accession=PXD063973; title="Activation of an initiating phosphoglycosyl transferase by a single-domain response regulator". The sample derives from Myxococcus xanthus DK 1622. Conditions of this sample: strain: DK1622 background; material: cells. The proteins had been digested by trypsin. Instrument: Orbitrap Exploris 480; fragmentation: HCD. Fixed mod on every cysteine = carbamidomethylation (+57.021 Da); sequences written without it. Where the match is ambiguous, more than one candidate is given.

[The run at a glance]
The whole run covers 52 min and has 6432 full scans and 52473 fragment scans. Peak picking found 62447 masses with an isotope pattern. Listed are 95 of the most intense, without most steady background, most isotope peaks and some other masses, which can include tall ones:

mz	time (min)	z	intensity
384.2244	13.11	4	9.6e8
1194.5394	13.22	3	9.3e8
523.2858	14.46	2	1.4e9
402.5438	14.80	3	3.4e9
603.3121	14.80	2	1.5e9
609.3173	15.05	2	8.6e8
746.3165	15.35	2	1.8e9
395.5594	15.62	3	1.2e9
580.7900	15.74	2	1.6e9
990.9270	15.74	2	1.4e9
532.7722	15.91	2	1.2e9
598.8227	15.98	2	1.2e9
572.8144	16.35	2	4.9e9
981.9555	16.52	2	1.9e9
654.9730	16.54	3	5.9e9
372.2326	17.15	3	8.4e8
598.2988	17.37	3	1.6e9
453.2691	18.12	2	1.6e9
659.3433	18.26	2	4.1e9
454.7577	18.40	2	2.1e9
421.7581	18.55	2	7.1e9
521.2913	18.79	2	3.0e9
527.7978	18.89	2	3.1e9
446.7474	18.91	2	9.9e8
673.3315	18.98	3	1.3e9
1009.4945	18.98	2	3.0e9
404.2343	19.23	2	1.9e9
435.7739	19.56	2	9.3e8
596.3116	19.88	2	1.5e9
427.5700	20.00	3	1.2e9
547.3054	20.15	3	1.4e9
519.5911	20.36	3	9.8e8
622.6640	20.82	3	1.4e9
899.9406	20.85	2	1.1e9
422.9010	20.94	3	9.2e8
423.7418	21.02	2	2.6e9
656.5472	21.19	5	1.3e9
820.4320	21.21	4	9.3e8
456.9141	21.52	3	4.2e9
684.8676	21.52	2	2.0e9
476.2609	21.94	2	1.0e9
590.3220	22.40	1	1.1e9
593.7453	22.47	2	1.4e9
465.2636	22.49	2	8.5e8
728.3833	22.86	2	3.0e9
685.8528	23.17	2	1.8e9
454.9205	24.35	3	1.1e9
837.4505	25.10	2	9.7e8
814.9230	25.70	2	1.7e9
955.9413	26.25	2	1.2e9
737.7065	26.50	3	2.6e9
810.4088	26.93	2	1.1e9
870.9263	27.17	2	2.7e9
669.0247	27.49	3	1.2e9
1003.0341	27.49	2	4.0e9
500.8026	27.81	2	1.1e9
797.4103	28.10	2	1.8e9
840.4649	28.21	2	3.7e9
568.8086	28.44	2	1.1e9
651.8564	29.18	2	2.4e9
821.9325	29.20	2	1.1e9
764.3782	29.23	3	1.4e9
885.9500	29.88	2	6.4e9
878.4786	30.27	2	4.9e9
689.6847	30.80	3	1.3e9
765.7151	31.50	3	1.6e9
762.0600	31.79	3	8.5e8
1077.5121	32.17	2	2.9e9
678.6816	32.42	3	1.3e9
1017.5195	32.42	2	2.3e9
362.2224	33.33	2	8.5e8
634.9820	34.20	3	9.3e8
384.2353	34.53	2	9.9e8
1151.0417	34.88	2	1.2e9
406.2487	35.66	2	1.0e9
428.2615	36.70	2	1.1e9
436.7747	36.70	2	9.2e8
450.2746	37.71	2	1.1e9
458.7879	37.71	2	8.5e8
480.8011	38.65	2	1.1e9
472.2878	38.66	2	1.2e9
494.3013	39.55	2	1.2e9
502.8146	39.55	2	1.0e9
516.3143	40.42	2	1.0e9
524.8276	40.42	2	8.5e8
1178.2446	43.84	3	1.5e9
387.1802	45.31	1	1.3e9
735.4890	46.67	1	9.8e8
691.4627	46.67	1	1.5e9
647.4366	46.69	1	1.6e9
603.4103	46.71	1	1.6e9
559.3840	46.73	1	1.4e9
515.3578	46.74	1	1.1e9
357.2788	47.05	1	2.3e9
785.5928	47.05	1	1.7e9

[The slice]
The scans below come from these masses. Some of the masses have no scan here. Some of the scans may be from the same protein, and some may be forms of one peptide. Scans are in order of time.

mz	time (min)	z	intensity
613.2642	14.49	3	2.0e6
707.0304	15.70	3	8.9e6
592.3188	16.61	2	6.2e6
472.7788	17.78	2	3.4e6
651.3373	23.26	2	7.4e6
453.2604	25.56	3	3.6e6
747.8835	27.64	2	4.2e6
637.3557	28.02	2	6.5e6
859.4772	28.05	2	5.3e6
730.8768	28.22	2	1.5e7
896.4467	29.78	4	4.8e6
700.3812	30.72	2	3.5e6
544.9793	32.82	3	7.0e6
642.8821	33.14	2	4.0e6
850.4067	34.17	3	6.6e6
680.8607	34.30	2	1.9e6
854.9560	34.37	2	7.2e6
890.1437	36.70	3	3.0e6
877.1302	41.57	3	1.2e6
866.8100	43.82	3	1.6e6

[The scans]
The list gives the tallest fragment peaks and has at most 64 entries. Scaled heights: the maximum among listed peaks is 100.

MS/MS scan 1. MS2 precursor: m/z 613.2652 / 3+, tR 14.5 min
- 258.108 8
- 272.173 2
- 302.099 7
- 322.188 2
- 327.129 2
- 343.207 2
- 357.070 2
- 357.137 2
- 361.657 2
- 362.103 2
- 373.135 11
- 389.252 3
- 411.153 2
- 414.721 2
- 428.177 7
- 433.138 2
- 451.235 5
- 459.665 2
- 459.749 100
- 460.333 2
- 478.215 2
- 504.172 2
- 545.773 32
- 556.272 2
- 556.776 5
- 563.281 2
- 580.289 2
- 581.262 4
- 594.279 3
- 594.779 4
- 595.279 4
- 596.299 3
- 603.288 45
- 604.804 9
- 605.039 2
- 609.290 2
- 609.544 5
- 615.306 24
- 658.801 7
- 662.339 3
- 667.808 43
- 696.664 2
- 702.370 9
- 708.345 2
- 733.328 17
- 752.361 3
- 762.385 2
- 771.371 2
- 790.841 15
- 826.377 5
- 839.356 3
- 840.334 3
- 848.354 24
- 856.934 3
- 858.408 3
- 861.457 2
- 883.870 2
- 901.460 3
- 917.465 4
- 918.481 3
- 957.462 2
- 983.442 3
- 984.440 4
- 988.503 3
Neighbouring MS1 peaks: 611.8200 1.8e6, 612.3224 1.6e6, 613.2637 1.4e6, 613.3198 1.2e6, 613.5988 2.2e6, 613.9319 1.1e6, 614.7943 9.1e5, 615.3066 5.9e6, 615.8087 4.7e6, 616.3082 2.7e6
Peak annotations: 459.749 y8^2, 545.773 y10^2, 603.288 y11^2, 667.808 y12^2, 733.328 y13^2, 790.841 y14^2, 848.354 y15^2, 883.870 y16^2, 258.108 b3, 373.135 b4, 504.172 b5, 662.339 y5-17, 901.460 y8-17, 451.235 y8-17^2, 594.279 y11-18^2, 594.779 y11-17^2, 658.801 y12-18^2, 839.356 y15-18^2, 302.099 int. ADD, 362.103 int. DDM, 433.138 int. ADDM, 595.279 y11-17^2+i
Leading candidate: AADDMEN[+0.9840]GDPAAYANRR
Certainty: 99%
Could also be: none close

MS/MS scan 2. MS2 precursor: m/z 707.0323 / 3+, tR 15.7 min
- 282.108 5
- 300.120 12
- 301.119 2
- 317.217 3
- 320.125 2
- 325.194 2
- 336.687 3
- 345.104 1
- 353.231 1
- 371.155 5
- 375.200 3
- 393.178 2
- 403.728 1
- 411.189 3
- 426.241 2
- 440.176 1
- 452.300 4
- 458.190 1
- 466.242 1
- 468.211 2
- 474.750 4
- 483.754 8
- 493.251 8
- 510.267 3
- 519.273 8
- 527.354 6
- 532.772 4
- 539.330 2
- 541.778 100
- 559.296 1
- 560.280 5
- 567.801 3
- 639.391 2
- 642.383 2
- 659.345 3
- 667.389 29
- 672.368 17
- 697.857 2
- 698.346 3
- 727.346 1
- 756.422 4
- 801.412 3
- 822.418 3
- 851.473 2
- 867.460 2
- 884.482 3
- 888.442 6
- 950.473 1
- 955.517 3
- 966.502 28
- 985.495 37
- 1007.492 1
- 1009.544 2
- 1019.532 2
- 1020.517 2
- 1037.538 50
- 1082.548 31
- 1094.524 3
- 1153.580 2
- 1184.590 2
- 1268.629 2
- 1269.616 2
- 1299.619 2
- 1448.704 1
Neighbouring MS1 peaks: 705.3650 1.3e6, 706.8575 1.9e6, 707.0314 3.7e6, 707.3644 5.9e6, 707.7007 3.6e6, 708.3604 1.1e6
Peak annotations: 966.502 y8, 483.754 y8^2, 1037.538 y9, 519.273 y9^2, 1082.548 b10, 541.778 b10^2, 1153.580 b11, 474.750 y8-18^2, 1019.532 y9-18, 1020.517 y9-17, 510.267 y9-18^2, 532.772 b10-18^2
Leading candidate: IERTDAPGELAAPLTDFFR
Certainty: 60%
Could also be: none close

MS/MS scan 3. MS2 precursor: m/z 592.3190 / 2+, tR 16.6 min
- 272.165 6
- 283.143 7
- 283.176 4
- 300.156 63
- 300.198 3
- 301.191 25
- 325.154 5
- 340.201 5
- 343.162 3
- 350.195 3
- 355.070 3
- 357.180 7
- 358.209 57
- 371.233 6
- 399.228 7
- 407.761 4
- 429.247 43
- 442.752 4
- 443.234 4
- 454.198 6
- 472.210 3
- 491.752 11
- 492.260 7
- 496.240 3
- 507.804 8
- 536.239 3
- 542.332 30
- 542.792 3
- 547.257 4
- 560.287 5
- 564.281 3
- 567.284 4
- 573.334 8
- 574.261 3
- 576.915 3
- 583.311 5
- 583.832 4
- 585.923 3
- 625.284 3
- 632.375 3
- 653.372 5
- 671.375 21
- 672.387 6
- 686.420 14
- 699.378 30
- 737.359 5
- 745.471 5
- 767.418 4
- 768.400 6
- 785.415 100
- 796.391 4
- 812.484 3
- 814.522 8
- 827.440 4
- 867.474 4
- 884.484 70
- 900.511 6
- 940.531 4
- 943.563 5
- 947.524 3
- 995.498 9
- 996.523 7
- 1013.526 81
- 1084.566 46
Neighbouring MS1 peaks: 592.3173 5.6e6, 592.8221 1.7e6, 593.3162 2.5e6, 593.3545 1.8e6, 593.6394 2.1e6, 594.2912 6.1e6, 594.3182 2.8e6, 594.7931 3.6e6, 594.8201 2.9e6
Peak annotations: 301.191 y3, 358.209 y4, 429.247 y5, 542.332 y6, 671.375 y7, 785.415 y8, 884.484 y9, 442.752 y9^2, 1013.526 y10, 1084.566 y11, 542.792 y11^2, 300.156 b3, 399.228 b4, 283.176 y3-18, 340.201 y4-18, 653.372 y7-18, 767.418 y8-18, 768.400 y8-17, 867.474 y9-17, 496.240 b5-17, 625.284 b6-17, 272.165 a3, 583.311 prec-18^2, 283.143 int. AGPG, 325.154 int. EVN-18, 343.162 int. EVN, 357.180 int. NEL
Leading candidate: VAEVNELAGPGK
Certainty: 99%
Could also be: none close

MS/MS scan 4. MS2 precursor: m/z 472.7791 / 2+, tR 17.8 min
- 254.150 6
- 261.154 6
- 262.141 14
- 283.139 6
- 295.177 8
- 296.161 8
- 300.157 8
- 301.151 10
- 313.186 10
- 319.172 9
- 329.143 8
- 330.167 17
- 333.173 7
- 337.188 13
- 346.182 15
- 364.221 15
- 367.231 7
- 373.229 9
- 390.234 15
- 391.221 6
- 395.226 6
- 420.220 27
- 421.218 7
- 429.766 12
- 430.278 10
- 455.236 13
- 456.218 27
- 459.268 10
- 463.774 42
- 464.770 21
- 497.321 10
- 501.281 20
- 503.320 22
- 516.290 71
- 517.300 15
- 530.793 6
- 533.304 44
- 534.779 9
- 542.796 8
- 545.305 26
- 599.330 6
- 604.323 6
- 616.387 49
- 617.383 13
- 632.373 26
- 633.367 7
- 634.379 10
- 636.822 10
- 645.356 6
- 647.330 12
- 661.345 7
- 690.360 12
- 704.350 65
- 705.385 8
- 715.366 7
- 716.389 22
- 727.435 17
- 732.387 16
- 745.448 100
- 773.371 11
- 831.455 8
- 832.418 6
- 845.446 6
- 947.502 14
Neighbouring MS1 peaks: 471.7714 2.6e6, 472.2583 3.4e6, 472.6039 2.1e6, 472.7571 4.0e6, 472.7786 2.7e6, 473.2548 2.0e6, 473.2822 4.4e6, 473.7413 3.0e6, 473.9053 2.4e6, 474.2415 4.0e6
Peak annotations: 319.172 y3, 420.220 y4, 533.304 y5, 632.373 y6, 373.229 y7^2, 313.186 b3, 295.177 b3-18, 296.161 b3-17, 395.226 b4-17, 463.774 prec-18^2
Leading candidate: QALVLTGSR
Certainty: 99%
Could also be: none close

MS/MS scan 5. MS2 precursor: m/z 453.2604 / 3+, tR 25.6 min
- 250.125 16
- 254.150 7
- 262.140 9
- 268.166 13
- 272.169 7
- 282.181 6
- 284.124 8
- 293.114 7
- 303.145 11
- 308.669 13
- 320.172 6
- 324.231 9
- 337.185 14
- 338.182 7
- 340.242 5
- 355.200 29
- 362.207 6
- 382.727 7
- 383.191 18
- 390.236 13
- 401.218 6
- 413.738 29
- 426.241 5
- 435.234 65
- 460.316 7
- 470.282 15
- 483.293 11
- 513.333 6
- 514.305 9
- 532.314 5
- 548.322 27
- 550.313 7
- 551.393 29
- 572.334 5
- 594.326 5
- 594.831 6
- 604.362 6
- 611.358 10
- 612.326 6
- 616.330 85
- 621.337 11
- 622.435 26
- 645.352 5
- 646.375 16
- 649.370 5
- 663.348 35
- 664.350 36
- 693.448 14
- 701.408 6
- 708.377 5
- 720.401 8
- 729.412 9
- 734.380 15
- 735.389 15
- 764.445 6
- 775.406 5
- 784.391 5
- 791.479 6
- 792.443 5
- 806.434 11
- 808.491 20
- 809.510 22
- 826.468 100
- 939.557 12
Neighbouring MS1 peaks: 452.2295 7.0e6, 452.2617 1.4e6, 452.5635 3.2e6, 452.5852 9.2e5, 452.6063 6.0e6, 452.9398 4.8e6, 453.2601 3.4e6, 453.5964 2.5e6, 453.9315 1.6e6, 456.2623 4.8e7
Peak annotations: 262.140 y2, 390.236 y3, 616.330 y5, 308.669 y5^2, 729.412 y6, 826.468 y7, 413.738 y7^2, 939.557 y8, 470.282 y8^2, 532.314 b5, 254.150 b3-18, 401.218 b4-18, 514.305 b5-18, 611.358 b6-18, 604.362 b11-17^2, 324.231 int. IPL, 337.185 int. PEK-18, 355.200 int. PEK, 362.207 int. TFI, 483.293 int. PEKK
Leading candidate: AVTFIPLPEKKD
Certainty: 99%
Could also be: none close

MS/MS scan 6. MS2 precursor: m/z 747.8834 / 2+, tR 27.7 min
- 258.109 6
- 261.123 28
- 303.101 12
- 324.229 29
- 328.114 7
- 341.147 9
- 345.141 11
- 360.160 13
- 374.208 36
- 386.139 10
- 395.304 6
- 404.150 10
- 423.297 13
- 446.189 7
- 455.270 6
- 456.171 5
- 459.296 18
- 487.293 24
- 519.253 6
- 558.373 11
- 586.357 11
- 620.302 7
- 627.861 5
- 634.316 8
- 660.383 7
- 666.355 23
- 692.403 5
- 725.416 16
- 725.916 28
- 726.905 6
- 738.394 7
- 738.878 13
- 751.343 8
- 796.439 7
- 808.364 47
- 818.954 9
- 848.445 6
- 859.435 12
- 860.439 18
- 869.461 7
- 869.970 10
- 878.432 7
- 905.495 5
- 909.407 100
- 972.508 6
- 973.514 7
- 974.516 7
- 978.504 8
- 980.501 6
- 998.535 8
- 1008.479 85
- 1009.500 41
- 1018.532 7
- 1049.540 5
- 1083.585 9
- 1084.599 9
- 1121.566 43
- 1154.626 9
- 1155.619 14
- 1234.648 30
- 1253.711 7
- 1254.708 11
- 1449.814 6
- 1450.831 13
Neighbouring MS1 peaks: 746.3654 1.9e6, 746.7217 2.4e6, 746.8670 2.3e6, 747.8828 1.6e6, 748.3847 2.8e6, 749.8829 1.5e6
Peak annotations: 519.253 y5, 620.302 y6, 751.343 y7, 808.364 y8, 909.407 y9, 1008.479 y10, 1121.566 y11, 1234.648 y12, 666.355 y13^2, 261.123 b2, 374.208 b3, 487.293 b4, 586.357 b5, 459.296 a4, 738.878 prec-18^2, 324.229 int. PLL, 345.141 int. GGTE, 423.297 int. PLLV
Leading candidate: YPLLVTGMTGGTER
Certainty: 99%
Could also be: none close
Further peaks fit a co-eluting peptide: LMDAATGEPVVASSLHQIAATR [z=3] - 360.160 b3, 796.439 y7, 1083.585 y10, 1154.626 y11, 1449.814 y14

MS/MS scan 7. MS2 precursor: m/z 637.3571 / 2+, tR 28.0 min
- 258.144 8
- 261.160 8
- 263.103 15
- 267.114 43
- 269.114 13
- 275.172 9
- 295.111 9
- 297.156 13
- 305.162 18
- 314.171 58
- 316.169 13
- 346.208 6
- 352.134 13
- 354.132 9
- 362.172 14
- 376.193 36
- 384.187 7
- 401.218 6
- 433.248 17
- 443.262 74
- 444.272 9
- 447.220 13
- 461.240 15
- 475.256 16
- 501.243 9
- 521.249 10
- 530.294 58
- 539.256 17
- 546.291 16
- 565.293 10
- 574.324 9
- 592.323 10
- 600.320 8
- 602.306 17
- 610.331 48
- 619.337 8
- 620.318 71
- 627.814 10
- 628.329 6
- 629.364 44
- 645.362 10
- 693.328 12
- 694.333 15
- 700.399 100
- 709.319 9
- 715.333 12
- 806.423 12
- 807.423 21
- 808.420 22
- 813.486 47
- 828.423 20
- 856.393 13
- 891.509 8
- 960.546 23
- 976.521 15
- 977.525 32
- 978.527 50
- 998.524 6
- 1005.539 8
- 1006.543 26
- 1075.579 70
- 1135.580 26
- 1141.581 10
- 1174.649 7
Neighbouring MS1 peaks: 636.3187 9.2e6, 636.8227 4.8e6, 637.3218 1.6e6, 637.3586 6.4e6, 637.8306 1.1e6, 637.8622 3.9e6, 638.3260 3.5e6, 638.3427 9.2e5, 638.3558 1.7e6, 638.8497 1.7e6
Peak annotations: 275.172 y2, 346.208 y3, 443.262 y4, 530.294 y5, 629.364 y6, 700.399 y7, 813.486 y8, 960.546 y9, 1075.579 y10, 1174.649 y11, 314.171 b3, 461.240 b4, 574.324 b5, 645.362 b6, 258.144 y2-17, 433.248 a4, 297.156 int. PAQ, 362.172 int. VDF, 384.187 int. SPAQ, 475.256 int. VDFL
Leading candidate: VVDFLAVSPAQK
Certainty: 90%
Could also be: none close
Further peaks fit a co-eluting peptide: EFGIIDVGPDGR [z=2] - 501.243 y5, 715.333 y7, 828.423 y8, 998.524 y10

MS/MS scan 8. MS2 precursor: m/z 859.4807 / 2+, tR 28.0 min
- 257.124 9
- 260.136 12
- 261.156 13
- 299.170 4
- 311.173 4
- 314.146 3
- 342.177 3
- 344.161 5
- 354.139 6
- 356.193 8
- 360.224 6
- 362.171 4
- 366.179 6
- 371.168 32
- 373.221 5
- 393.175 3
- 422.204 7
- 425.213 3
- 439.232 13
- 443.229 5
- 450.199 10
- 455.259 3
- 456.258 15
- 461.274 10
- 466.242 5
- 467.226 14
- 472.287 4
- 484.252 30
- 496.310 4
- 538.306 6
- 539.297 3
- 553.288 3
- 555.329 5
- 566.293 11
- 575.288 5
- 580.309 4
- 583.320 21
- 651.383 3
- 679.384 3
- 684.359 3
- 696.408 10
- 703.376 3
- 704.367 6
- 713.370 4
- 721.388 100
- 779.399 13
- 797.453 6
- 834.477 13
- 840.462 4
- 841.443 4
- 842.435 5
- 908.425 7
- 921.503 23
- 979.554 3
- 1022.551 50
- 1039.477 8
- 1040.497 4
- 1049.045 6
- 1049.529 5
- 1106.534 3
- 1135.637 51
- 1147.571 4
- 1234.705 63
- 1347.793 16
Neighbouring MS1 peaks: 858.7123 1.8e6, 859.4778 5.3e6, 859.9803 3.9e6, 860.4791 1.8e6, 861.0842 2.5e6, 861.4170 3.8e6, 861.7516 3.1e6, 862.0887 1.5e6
Peak annotations: 261.156 y2, 360.224 y3, 461.274 y4, 721.388 y6, 834.477 y7, 921.503 y8, 1022.551 y9, 1135.637 y10, 1234.705 y11, 1347.793 y12, 371.168 b4, 484.252 b5, 583.320 b6, 696.408 b7, 797.453 b8, 703.376 y6-18, 704.367 y6-17, 354.139 b4-17, 466.242 b5-18, 467.226 b5-17, 566.293 b6-17, 679.384 b7-17, 979.554 b10-18, 456.258 a5, 555.329 a6, 257.124 int. QQ, 314.146 int. GQQ, 344.161 int. PYT-18, 362.171 int. PYT
Leading candidate: GGQQIVITSIPYTVNK
Certainty: 99%
Could also be: none close

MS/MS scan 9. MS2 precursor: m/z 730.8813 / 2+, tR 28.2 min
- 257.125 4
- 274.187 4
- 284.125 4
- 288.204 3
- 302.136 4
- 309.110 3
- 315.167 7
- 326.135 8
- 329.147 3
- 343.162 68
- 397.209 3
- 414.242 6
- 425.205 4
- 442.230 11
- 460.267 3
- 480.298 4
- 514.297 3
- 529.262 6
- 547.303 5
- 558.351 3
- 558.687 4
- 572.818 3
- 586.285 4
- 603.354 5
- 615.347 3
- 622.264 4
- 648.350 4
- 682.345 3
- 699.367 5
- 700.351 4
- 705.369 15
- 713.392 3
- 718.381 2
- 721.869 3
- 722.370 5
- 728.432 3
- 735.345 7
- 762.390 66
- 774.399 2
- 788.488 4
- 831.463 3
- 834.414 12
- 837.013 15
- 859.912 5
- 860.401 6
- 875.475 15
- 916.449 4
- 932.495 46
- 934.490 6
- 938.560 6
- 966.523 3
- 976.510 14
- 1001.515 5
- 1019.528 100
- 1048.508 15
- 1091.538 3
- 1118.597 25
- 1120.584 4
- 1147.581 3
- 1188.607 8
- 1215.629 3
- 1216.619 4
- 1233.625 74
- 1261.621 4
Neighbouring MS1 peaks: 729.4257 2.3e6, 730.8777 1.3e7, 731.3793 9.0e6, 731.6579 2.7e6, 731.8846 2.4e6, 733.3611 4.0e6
Peak annotations: 274.187 y2, 460.267 y3, 547.303 y4, 648.350 y5, 705.369 y6, 762.390 y7, 875.475 y8, 932.495 y9, 1019.528 y10, 1118.597 y11, 1233.625 y12, 343.162 b3, 442.230 b4, 529.262 b5, 586.285 b6, 699.367 b7, 1001.515 y10-18, 326.135 b3-17, 425.205 b4-17, 682.345 b7-17, 315.167 a3, 721.869 prec-18^2, 722.370 prec-17^2, 284.125 int. DVS-18, 302.136 int. DVS
Leading candidate: NIDVSGLGGTSWVR
Certainty: 99%
Could also be: none close

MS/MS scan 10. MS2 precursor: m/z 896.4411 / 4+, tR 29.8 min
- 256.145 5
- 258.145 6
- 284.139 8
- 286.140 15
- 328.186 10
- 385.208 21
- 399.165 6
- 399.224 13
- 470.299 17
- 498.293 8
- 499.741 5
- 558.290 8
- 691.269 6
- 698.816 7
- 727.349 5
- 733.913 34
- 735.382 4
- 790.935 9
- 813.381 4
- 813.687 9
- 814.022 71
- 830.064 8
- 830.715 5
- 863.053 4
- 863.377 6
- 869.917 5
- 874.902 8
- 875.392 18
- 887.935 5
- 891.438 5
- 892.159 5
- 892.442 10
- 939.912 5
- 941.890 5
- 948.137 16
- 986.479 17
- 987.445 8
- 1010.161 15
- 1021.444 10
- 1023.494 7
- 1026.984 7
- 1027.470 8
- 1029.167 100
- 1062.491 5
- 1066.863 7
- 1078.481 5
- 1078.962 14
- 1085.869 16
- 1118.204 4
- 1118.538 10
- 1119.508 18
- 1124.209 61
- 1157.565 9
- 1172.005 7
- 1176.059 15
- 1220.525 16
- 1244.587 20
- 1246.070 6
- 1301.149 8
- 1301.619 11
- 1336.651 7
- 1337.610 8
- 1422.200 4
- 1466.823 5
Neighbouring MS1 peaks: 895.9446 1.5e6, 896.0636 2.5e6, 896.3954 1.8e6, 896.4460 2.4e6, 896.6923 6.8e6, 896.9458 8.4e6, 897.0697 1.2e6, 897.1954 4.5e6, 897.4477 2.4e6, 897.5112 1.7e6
Peak annotations: 727.349 y6, 499.741 y8^2, 698.816 y12^2, 813.381 y14^2, 869.917 y15^2, 1026.984 y18^2, 1062.491 y19^2, 1119.508 y20^2, 1176.059 y21^2, 1244.587 y22^2, 830.064 y22^3, 1301.149 y23^2, 1336.651 y24^2, 891.438 y24^3, 948.137 y26^3, 986.479 y27^3, 1010.161 y28^3, 1029.167 y29^3, 1066.863 y30^3, 1085.869 y31^3, 1124.209 y32^3, 328.186 b3, 385.208 b4, 498.293 b5, 470.299 a5, 286.140 int. DGI
Leading candidate: LVDGIGADGLALHLNAGQELTQPEGDRDFQGGYR
Certainty: 99%
Could also be: none close

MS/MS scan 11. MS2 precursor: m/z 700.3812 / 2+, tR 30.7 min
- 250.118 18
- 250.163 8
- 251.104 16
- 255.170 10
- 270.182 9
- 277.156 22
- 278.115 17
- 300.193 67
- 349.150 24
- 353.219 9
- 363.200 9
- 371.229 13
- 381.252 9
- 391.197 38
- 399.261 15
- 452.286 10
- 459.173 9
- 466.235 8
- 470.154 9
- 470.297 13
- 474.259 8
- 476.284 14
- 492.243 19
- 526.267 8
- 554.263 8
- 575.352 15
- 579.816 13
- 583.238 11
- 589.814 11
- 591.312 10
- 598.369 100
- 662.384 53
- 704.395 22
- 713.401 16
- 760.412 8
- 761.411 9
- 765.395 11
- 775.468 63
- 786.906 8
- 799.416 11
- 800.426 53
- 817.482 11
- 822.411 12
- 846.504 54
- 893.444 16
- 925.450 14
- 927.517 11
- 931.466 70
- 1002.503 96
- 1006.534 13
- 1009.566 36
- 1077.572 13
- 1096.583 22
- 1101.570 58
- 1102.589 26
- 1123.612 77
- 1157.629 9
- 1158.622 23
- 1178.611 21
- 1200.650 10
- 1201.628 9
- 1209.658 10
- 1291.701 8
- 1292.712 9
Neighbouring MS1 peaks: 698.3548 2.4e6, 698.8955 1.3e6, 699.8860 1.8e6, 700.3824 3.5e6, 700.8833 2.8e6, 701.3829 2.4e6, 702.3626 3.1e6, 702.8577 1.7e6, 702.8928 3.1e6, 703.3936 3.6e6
Peak annotations: 363.200 y3, 476.284 y4, 575.352 y5, 662.384 y6, 775.468 y7, 846.504 y8, 1009.566 y9, 1123.612 y10, 277.156 b2, 391.197 b3, 554.263 b4, 526.267 a4, 349.150 int. NYA, 371.229 int. ALSV
Leading candidate: YINYALSVITSR
Certainty: 99%
Could also be: none close
Further peaks fit a co-eluting peptide: SLVVAMSDPLNVR [z=2] - 300.193 b3, 399.261 b4, 470.297 b5, 598.369 y5, 800.426 y7, 931.466 y8, 1002.503 y9, 1101.570 y10, 1200.650 y11

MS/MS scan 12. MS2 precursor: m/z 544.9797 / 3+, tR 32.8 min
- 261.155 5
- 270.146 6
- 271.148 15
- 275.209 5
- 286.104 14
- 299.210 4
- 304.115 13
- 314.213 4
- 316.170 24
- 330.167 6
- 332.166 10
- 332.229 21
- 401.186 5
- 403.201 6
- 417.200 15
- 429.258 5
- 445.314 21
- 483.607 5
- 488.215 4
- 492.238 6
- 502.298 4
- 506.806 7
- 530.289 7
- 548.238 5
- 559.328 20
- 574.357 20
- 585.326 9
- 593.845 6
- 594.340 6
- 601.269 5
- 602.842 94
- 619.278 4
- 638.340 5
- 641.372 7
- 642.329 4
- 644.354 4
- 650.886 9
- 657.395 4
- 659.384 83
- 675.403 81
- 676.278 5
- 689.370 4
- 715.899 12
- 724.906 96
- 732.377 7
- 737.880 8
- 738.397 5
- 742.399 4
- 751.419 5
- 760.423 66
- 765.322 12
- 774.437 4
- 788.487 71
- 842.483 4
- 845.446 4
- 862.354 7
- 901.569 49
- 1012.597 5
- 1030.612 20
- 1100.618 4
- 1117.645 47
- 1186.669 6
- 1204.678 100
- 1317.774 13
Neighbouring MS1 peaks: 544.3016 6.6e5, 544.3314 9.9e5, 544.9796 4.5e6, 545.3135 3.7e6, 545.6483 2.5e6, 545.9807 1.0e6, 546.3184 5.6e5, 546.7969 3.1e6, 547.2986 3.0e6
Peak annotations: 275.209 y2, 332.229 y3, 445.314 y4, 574.357 y5, 675.403 y6, 788.487 y7, 901.569 y8, 1030.612 y9, 1117.645 y10, 559.328 y10^2, 1204.678 y11, 602.842 y11^2, 1317.774 y12, 659.384 y12^2, 724.906 y13^2, 483.607 y13^3, 760.423 y14^2, 316.170 b3, 845.446 b8, 657.395 y6-18, 1012.597 y9-18, 506.806 y9-18^2, 1100.618 y10-17, 1186.669 y11-18, 715.899 y13-18^2, 751.419 y14-18^2, 286.104 int. SSE-18, 299.210 int. LGK, 304.115 int. SSE, 330.167 int. SEL, 332.166 int. MLS, 403.201 int. AMLS, 417.200 int. LSSE
Leading candidate: LAMLSSELLTELGKK
Certainty: 99%
Could also be: none close

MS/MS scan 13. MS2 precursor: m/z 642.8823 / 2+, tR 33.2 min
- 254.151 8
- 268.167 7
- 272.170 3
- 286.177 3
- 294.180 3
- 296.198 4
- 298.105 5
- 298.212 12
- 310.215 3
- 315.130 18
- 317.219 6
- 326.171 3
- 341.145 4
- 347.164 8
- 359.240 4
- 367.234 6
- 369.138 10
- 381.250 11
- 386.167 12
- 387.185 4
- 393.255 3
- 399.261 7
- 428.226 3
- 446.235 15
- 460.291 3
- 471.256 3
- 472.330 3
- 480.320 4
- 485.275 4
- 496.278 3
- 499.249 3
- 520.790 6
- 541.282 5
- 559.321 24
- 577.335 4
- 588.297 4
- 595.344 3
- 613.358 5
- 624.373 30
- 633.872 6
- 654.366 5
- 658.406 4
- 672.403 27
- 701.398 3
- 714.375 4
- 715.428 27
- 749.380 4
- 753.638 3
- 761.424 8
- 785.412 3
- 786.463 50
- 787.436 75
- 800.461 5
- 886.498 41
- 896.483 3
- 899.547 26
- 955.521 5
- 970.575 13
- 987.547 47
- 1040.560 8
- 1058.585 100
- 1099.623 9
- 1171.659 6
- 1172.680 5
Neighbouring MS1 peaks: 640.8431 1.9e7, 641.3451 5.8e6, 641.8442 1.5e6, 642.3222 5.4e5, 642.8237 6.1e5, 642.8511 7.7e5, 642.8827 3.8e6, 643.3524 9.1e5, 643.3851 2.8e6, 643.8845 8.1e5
Peak annotations: 347.164 y3, 446.235 y4, 559.321 y5, 672.403 y6, 787.436 y7, 886.498 y8, 987.547 y9, 1058.585 y10, 1171.659 y11, 298.212 b3, 399.261 b4, 613.358 b6, 428.226 y4-18, 485.275 y9-18^2, 1040.560 y10-18, 520.790 y10-18^2, 577.335 y11-18^2, 381.250 b4-18, 480.320 b5-18, 595.344 b6-18, 633.872 prec-18^2, 268.167 int. LAT-18, 286.177 int. LAT, 387.185 int. ATVD
Leading candidate: LLATVDLLVDGR
Certainty: 99%
Could also be: none close

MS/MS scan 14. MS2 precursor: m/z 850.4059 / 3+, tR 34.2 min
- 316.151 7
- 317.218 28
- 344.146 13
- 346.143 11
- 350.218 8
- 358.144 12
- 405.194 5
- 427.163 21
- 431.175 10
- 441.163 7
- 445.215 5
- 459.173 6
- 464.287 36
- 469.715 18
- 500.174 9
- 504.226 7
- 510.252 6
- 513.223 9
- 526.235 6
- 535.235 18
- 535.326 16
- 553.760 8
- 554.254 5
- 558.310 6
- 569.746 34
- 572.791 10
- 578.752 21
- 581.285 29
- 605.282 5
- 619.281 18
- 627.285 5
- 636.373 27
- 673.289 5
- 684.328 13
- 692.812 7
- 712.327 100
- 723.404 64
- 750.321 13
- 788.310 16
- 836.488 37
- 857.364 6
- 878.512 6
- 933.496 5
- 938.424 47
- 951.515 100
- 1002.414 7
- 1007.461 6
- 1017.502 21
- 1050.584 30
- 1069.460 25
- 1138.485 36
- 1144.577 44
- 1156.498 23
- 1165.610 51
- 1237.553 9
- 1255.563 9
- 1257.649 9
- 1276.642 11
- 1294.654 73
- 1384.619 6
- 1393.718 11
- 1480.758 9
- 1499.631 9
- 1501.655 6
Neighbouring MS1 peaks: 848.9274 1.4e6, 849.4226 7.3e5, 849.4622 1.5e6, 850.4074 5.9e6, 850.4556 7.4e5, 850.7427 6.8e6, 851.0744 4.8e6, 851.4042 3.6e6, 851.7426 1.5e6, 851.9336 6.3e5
Peak annotations: 317.218 y3, 464.287 y4, 535.326 y5, 636.373 y6, 723.404 y7, 836.488 y8, 951.515 y9, 1050.584 y10, 1165.610 y11, 1294.654 y12, 1393.718 y13, 1480.758 y14, 350.218 b3, 510.252 b4, 581.285 b5, 712.327 b6, 405.194 b7^2, 938.424 b8, 469.715 b8^2, 1069.460 b9, 535.235 b9^2, 1156.498 b10, 578.752 b10^2, 1255.563 b11, 1384.619 b12, 692.812 b12^2, 1499.631 b13, 750.321 b13^2, 857.364 b15^2, 1276.642 y12-18, 526.235 b9-18^2, 1138.485 b10-18, 569.746 b10-18^2, 1237.553 b11-18, 619.281 b11-18^2, 684.328 a6, 316.151 int. SVE, 344.146 int. VED, 358.144 int. MPE, 431.175 int. SVED, 459.173 int. EDVD, 500.174 int. HCAM, 673.289 int. PEMSVE
Leading candidate: LVHCAMPEMSVEDVDLSTAFLGK
Certainty: 99%
Could also be: none close

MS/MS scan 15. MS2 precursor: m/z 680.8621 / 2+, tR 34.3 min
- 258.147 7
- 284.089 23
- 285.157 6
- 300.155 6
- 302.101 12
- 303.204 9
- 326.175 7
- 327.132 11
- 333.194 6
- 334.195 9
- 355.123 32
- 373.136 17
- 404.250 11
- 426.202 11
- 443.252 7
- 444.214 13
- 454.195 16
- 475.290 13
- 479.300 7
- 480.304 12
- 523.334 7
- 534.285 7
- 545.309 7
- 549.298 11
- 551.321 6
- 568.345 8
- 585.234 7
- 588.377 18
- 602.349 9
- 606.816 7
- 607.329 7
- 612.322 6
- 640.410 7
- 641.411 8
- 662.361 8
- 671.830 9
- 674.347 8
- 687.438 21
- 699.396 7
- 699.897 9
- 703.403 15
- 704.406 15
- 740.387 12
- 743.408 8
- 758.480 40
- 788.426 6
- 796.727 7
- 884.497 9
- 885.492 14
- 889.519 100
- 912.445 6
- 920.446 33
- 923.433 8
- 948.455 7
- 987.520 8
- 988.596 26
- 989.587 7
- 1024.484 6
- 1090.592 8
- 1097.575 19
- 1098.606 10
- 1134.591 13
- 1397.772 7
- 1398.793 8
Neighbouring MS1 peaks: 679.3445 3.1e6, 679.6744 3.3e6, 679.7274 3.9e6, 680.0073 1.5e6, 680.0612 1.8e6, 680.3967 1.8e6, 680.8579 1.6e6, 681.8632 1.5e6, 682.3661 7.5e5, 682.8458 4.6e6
Peak annotations: 404.250 y4, 475.290 y5, 588.377 y6, 687.438 y7, 758.480 y8, 889.519 y9, 988.596 y10, 302.101 b3, 373.136 b4, 607.329 y13-18^2, 284.089 b3-18, 355.123 b4-18, 454.195 b5-18, 585.234 b6-18, 258.147 int. GSL
Leading candidate: EGDAVMAVLAGSLK
Certainty: 99%
Could also be: none close
Further peaks fit a co-eluting peptide: AVEIKVPPLGESITEAVVGK [z=3] - 300.155 b3, 303.204 y3, 602.349 y6, 640.410 b6, 703.403 y7

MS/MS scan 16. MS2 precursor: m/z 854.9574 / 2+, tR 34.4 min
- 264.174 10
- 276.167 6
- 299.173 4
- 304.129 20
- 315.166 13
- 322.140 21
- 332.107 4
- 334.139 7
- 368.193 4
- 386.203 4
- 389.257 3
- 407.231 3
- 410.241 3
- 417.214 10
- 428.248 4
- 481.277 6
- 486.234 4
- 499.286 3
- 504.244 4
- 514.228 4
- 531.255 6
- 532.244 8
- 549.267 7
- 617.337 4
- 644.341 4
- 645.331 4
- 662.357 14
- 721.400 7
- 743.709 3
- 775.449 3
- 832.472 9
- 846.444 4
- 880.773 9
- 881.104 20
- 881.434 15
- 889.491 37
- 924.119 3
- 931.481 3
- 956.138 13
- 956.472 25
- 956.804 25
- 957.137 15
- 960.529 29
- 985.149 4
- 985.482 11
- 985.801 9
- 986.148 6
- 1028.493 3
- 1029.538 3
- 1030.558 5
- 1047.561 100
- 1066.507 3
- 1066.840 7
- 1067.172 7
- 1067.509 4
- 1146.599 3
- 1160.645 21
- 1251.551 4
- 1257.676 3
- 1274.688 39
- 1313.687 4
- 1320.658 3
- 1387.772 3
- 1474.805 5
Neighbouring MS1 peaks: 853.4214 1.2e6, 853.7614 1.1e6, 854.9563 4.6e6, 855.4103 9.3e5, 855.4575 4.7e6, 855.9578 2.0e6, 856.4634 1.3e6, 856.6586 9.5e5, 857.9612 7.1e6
Peak annotations: 276.167 y2, 775.449 y6, 832.472 y7, 889.491 y8, 960.529 y9, 1160.645 y11, 1274.688 y12, 1387.772 y13, 1474.805 y14, 322.140 b3, 549.267 b5, 662.357 b6, 1320.658 b13, 304.129 b3-18, 417.214 b4-18, 531.255 b5-18, 532.244 b5-17, 644.341 b6-18, 1029.538 b11-18, 846.444 prec-17^2, 299.173 int. AGGL, 315.166 int. SIN, 386.203 int. NISA, 428.248 int. SINI
Leading candidate: AYSINISAGGLCLLTR
Certainty: 50%
Could also be: AYSINLSAGGLCLLTR 50%
The sequence fits with Ile and with Leu.

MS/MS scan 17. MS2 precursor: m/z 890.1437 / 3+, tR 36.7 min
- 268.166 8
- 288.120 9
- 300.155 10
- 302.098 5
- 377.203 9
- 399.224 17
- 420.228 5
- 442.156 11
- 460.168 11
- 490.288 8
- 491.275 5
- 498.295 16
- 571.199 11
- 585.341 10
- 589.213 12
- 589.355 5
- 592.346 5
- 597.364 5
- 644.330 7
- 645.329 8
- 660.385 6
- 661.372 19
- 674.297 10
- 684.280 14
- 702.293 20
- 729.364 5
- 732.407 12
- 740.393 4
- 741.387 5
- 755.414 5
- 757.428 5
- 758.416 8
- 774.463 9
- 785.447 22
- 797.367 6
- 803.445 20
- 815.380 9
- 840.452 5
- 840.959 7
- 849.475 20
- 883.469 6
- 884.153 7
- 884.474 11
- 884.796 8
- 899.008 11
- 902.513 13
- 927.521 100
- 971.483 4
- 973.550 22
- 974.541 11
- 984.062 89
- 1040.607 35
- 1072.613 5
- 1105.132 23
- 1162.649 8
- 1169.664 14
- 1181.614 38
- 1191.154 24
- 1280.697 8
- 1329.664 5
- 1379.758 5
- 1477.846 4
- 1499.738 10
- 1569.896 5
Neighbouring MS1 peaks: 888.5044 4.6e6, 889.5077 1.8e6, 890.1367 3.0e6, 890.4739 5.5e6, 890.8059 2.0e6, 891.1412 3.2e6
Peak annotations: 377.203 y3, 490.288 y4, 589.355 y5, 660.385 y6, 1569.896 y14, 785.447 y14^2, 849.475 y15^2, 899.008 y16^2, 927.521 y17^2, 984.062 y18^2, 1040.607 y19^2, 1105.132 y20^2, 1162.649 y21^2, 1191.154 y22^2, 288.120 b3, 460.168 b5, 589.213 b6, 702.293 b7, 815.380 b8, 840.959 y15-17^2, 442.156 b5-18, 571.199 b6-18, 684.280 b7-18, 797.367 b8-18, 674.297 a7, 884.474 prec-17^3, 302.098 int. EGD
Leading candidate: TGEGDEIIGVQPVTDRDLLAVLTEK
Certainty: 99%
Could also be: none close
Further peaks fit a co-eluting peptide: VAPAGPVYQSGTLSGNPVAVAAGLACLK [z=3] - 268.166 b3, 420.228 y3, 592.346 b7, 661.372 y6, 732.407 y7, 755.414 b8, 803.445 y8, 883.469 b9, 902.513 y9, 973.550 y10, 1072.613 y11

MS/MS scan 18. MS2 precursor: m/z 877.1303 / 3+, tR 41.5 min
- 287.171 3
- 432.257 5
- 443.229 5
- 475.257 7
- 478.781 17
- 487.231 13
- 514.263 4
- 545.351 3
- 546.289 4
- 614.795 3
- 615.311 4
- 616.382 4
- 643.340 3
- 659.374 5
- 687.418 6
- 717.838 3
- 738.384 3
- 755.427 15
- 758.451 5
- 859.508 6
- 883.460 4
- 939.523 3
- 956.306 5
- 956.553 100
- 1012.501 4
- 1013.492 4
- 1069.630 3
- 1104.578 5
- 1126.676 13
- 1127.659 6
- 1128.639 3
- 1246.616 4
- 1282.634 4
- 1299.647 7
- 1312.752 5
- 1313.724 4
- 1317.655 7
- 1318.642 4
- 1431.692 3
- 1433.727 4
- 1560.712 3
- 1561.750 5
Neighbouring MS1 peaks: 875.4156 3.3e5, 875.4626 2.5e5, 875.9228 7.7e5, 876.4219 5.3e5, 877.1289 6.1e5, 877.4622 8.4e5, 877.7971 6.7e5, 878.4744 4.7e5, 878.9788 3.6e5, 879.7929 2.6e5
Peak annotations: 432.257 y4, 545.351 y5, 616.382 y6, 687.418 y7, 758.451 y8, 859.508 y9, 956.553 y10, 478.781 y10^2, 1069.630 y11, 1126.676 y12, 1312.752 y13, 443.229 b5, 514.263 b6, 883.460 b10, 1012.501 b11, 1246.616 b13, 1317.655 b14, 939.523 y10-17, 738.384 b8-17, 1299.647 b14-18
Leading candidate: ASGVQAQLGAEFSAWGIPTAAALASVR
Certainty: 99%
Could also be: none close

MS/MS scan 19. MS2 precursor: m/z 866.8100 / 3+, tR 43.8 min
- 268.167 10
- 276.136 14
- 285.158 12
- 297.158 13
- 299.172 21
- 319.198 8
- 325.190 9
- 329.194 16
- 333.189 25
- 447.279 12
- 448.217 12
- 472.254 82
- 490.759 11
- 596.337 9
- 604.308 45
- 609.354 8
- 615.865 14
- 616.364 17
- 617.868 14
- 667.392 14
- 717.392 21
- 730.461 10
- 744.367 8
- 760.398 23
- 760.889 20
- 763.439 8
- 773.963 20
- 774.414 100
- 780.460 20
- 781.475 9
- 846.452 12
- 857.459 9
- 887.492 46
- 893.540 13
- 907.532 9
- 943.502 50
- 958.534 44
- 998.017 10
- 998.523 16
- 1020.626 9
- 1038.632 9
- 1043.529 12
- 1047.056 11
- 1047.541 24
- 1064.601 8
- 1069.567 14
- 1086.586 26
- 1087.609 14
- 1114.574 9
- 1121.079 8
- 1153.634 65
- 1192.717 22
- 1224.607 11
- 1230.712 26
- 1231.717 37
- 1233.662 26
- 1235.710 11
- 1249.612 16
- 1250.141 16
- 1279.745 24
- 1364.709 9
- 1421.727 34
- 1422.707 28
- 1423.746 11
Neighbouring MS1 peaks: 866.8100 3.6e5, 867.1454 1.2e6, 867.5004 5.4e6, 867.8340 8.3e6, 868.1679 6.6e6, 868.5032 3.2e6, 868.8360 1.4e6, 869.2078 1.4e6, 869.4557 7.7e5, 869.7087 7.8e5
Peak annotations: 333.189 y3, 448.217 y4, 604.308 y6, 717.392 y7, 774.414 y8, 887.492 y9, 958.534 y10, 1086.586 y11, 1233.662 y12, 1364.709 y13, 1421.727 y14, 299.172 b3, 596.337 b6, 780.460 b8, 893.540 b9, 1064.601 b11, 1069.567 y11-17, 763.439 b8-17, 268.167 int. VAP, 285.158 int. LGN
Leading candidate: QVAPTVALLGNIGMFQAIGLGVDGTR
Certainty: 99%
Could also be: none close

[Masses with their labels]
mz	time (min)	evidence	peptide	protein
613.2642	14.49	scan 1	AADDMEN[+0.9840]GDPAAYANRR	PilZ domain-containing protein (Q1D3N8)
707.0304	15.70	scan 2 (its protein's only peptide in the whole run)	IERTDAPGELAAPLTDFFR (uncertain)	BioF2-like acetyltransferase domain-containing protein (Q1D7E1), if the peptide is right (rests on one peptide)
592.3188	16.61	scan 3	VAEVNELAGPGK	DNA topoisomerase (ATP-hydrolyzing) (Q1D9G9)
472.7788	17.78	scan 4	QALVLTGSR	fni
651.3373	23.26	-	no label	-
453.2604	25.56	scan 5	AVTFIPLPEKKD	DNA topoisomerase (ATP-hydrolyzing) (Q1D9G9)
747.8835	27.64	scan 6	YPLLVTGMTGGTER	fni
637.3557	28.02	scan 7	VVDFLAVSPAQK	DNA topoisomerase (ATP-hydrolyzing) (Q1D9G9)
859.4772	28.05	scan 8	GGQQIVITSIPYTVNK	DNA topoisomerase (ATP-hydrolyzing) (Q1D9G9)
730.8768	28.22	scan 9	NIDVSGLGGTSWVR	fni
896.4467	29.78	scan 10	LVDGIGADGLALHLNAGQELTQPEGDRDFQGGYR	fni
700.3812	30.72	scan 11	YINYALSVITSR	DNA topoisomerase (ATP-hydrolyzing) (Q1D9G9)
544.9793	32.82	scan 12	LAMLSSELLTELGKK	DNA topoisomerase (ATP-hydrolyzing) (Q1D9G9)
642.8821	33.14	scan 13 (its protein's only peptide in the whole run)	LLATVDLLVDGR	Radical SAM domain protein (Q1D8B1) (rests on one peptide)
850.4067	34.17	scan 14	LVHCAMPEMSVEDVDLSTAFLGK	fni
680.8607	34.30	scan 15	EGDAVMAVLAGSLK	DNA topoisomerase (ATP-hydrolyzing) (Q1D9G9)
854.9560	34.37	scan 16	AYSINISAGGLCLLTR (I or L uncertain)	PilZ domain-containing protein (Q1D3N8)
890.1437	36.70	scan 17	TGEGDEIIGVQPVTDRDLLAVLTEK	DNA topoisomerase (ATP-hydrolyzing) (Q1D9G9)
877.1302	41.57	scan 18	ASGVQAQLGAEFSAWGIPTAAALASVR	fni
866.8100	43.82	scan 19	QVAPTVALLGNIGMFQAIGLGVDGTR	fni

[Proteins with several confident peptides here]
- Scans 1 and 16: 2 peptides of PilZ domain-containing protein (MXAN_4567, Q1D3N8). These scans cover residues 26-42 and 67-82 of its 142 residues.
- Scans 3, 5, 7, 8, 11, 12, 15 and 17: 8 peptides of DNA topoisomerase (ATP-hydrolyzing) (MXAN_2485, Q1D9G9). These scans cover residues 68-79, 175-189, 303-318, 588-601, 690-714, 722-733, 746-757 and 802-813 of its 813 residues.
- Scans 4, 6, 9, 10, 14, 18 and 19: 7 peptides of Isopentenyl-diphosphate delta-isomerase (fni, Q1D2E7). These scans cover residues 36-58, 62-75, 116-141, 143-176, 213-226, 232-258 and 321-329 of its 352 residues.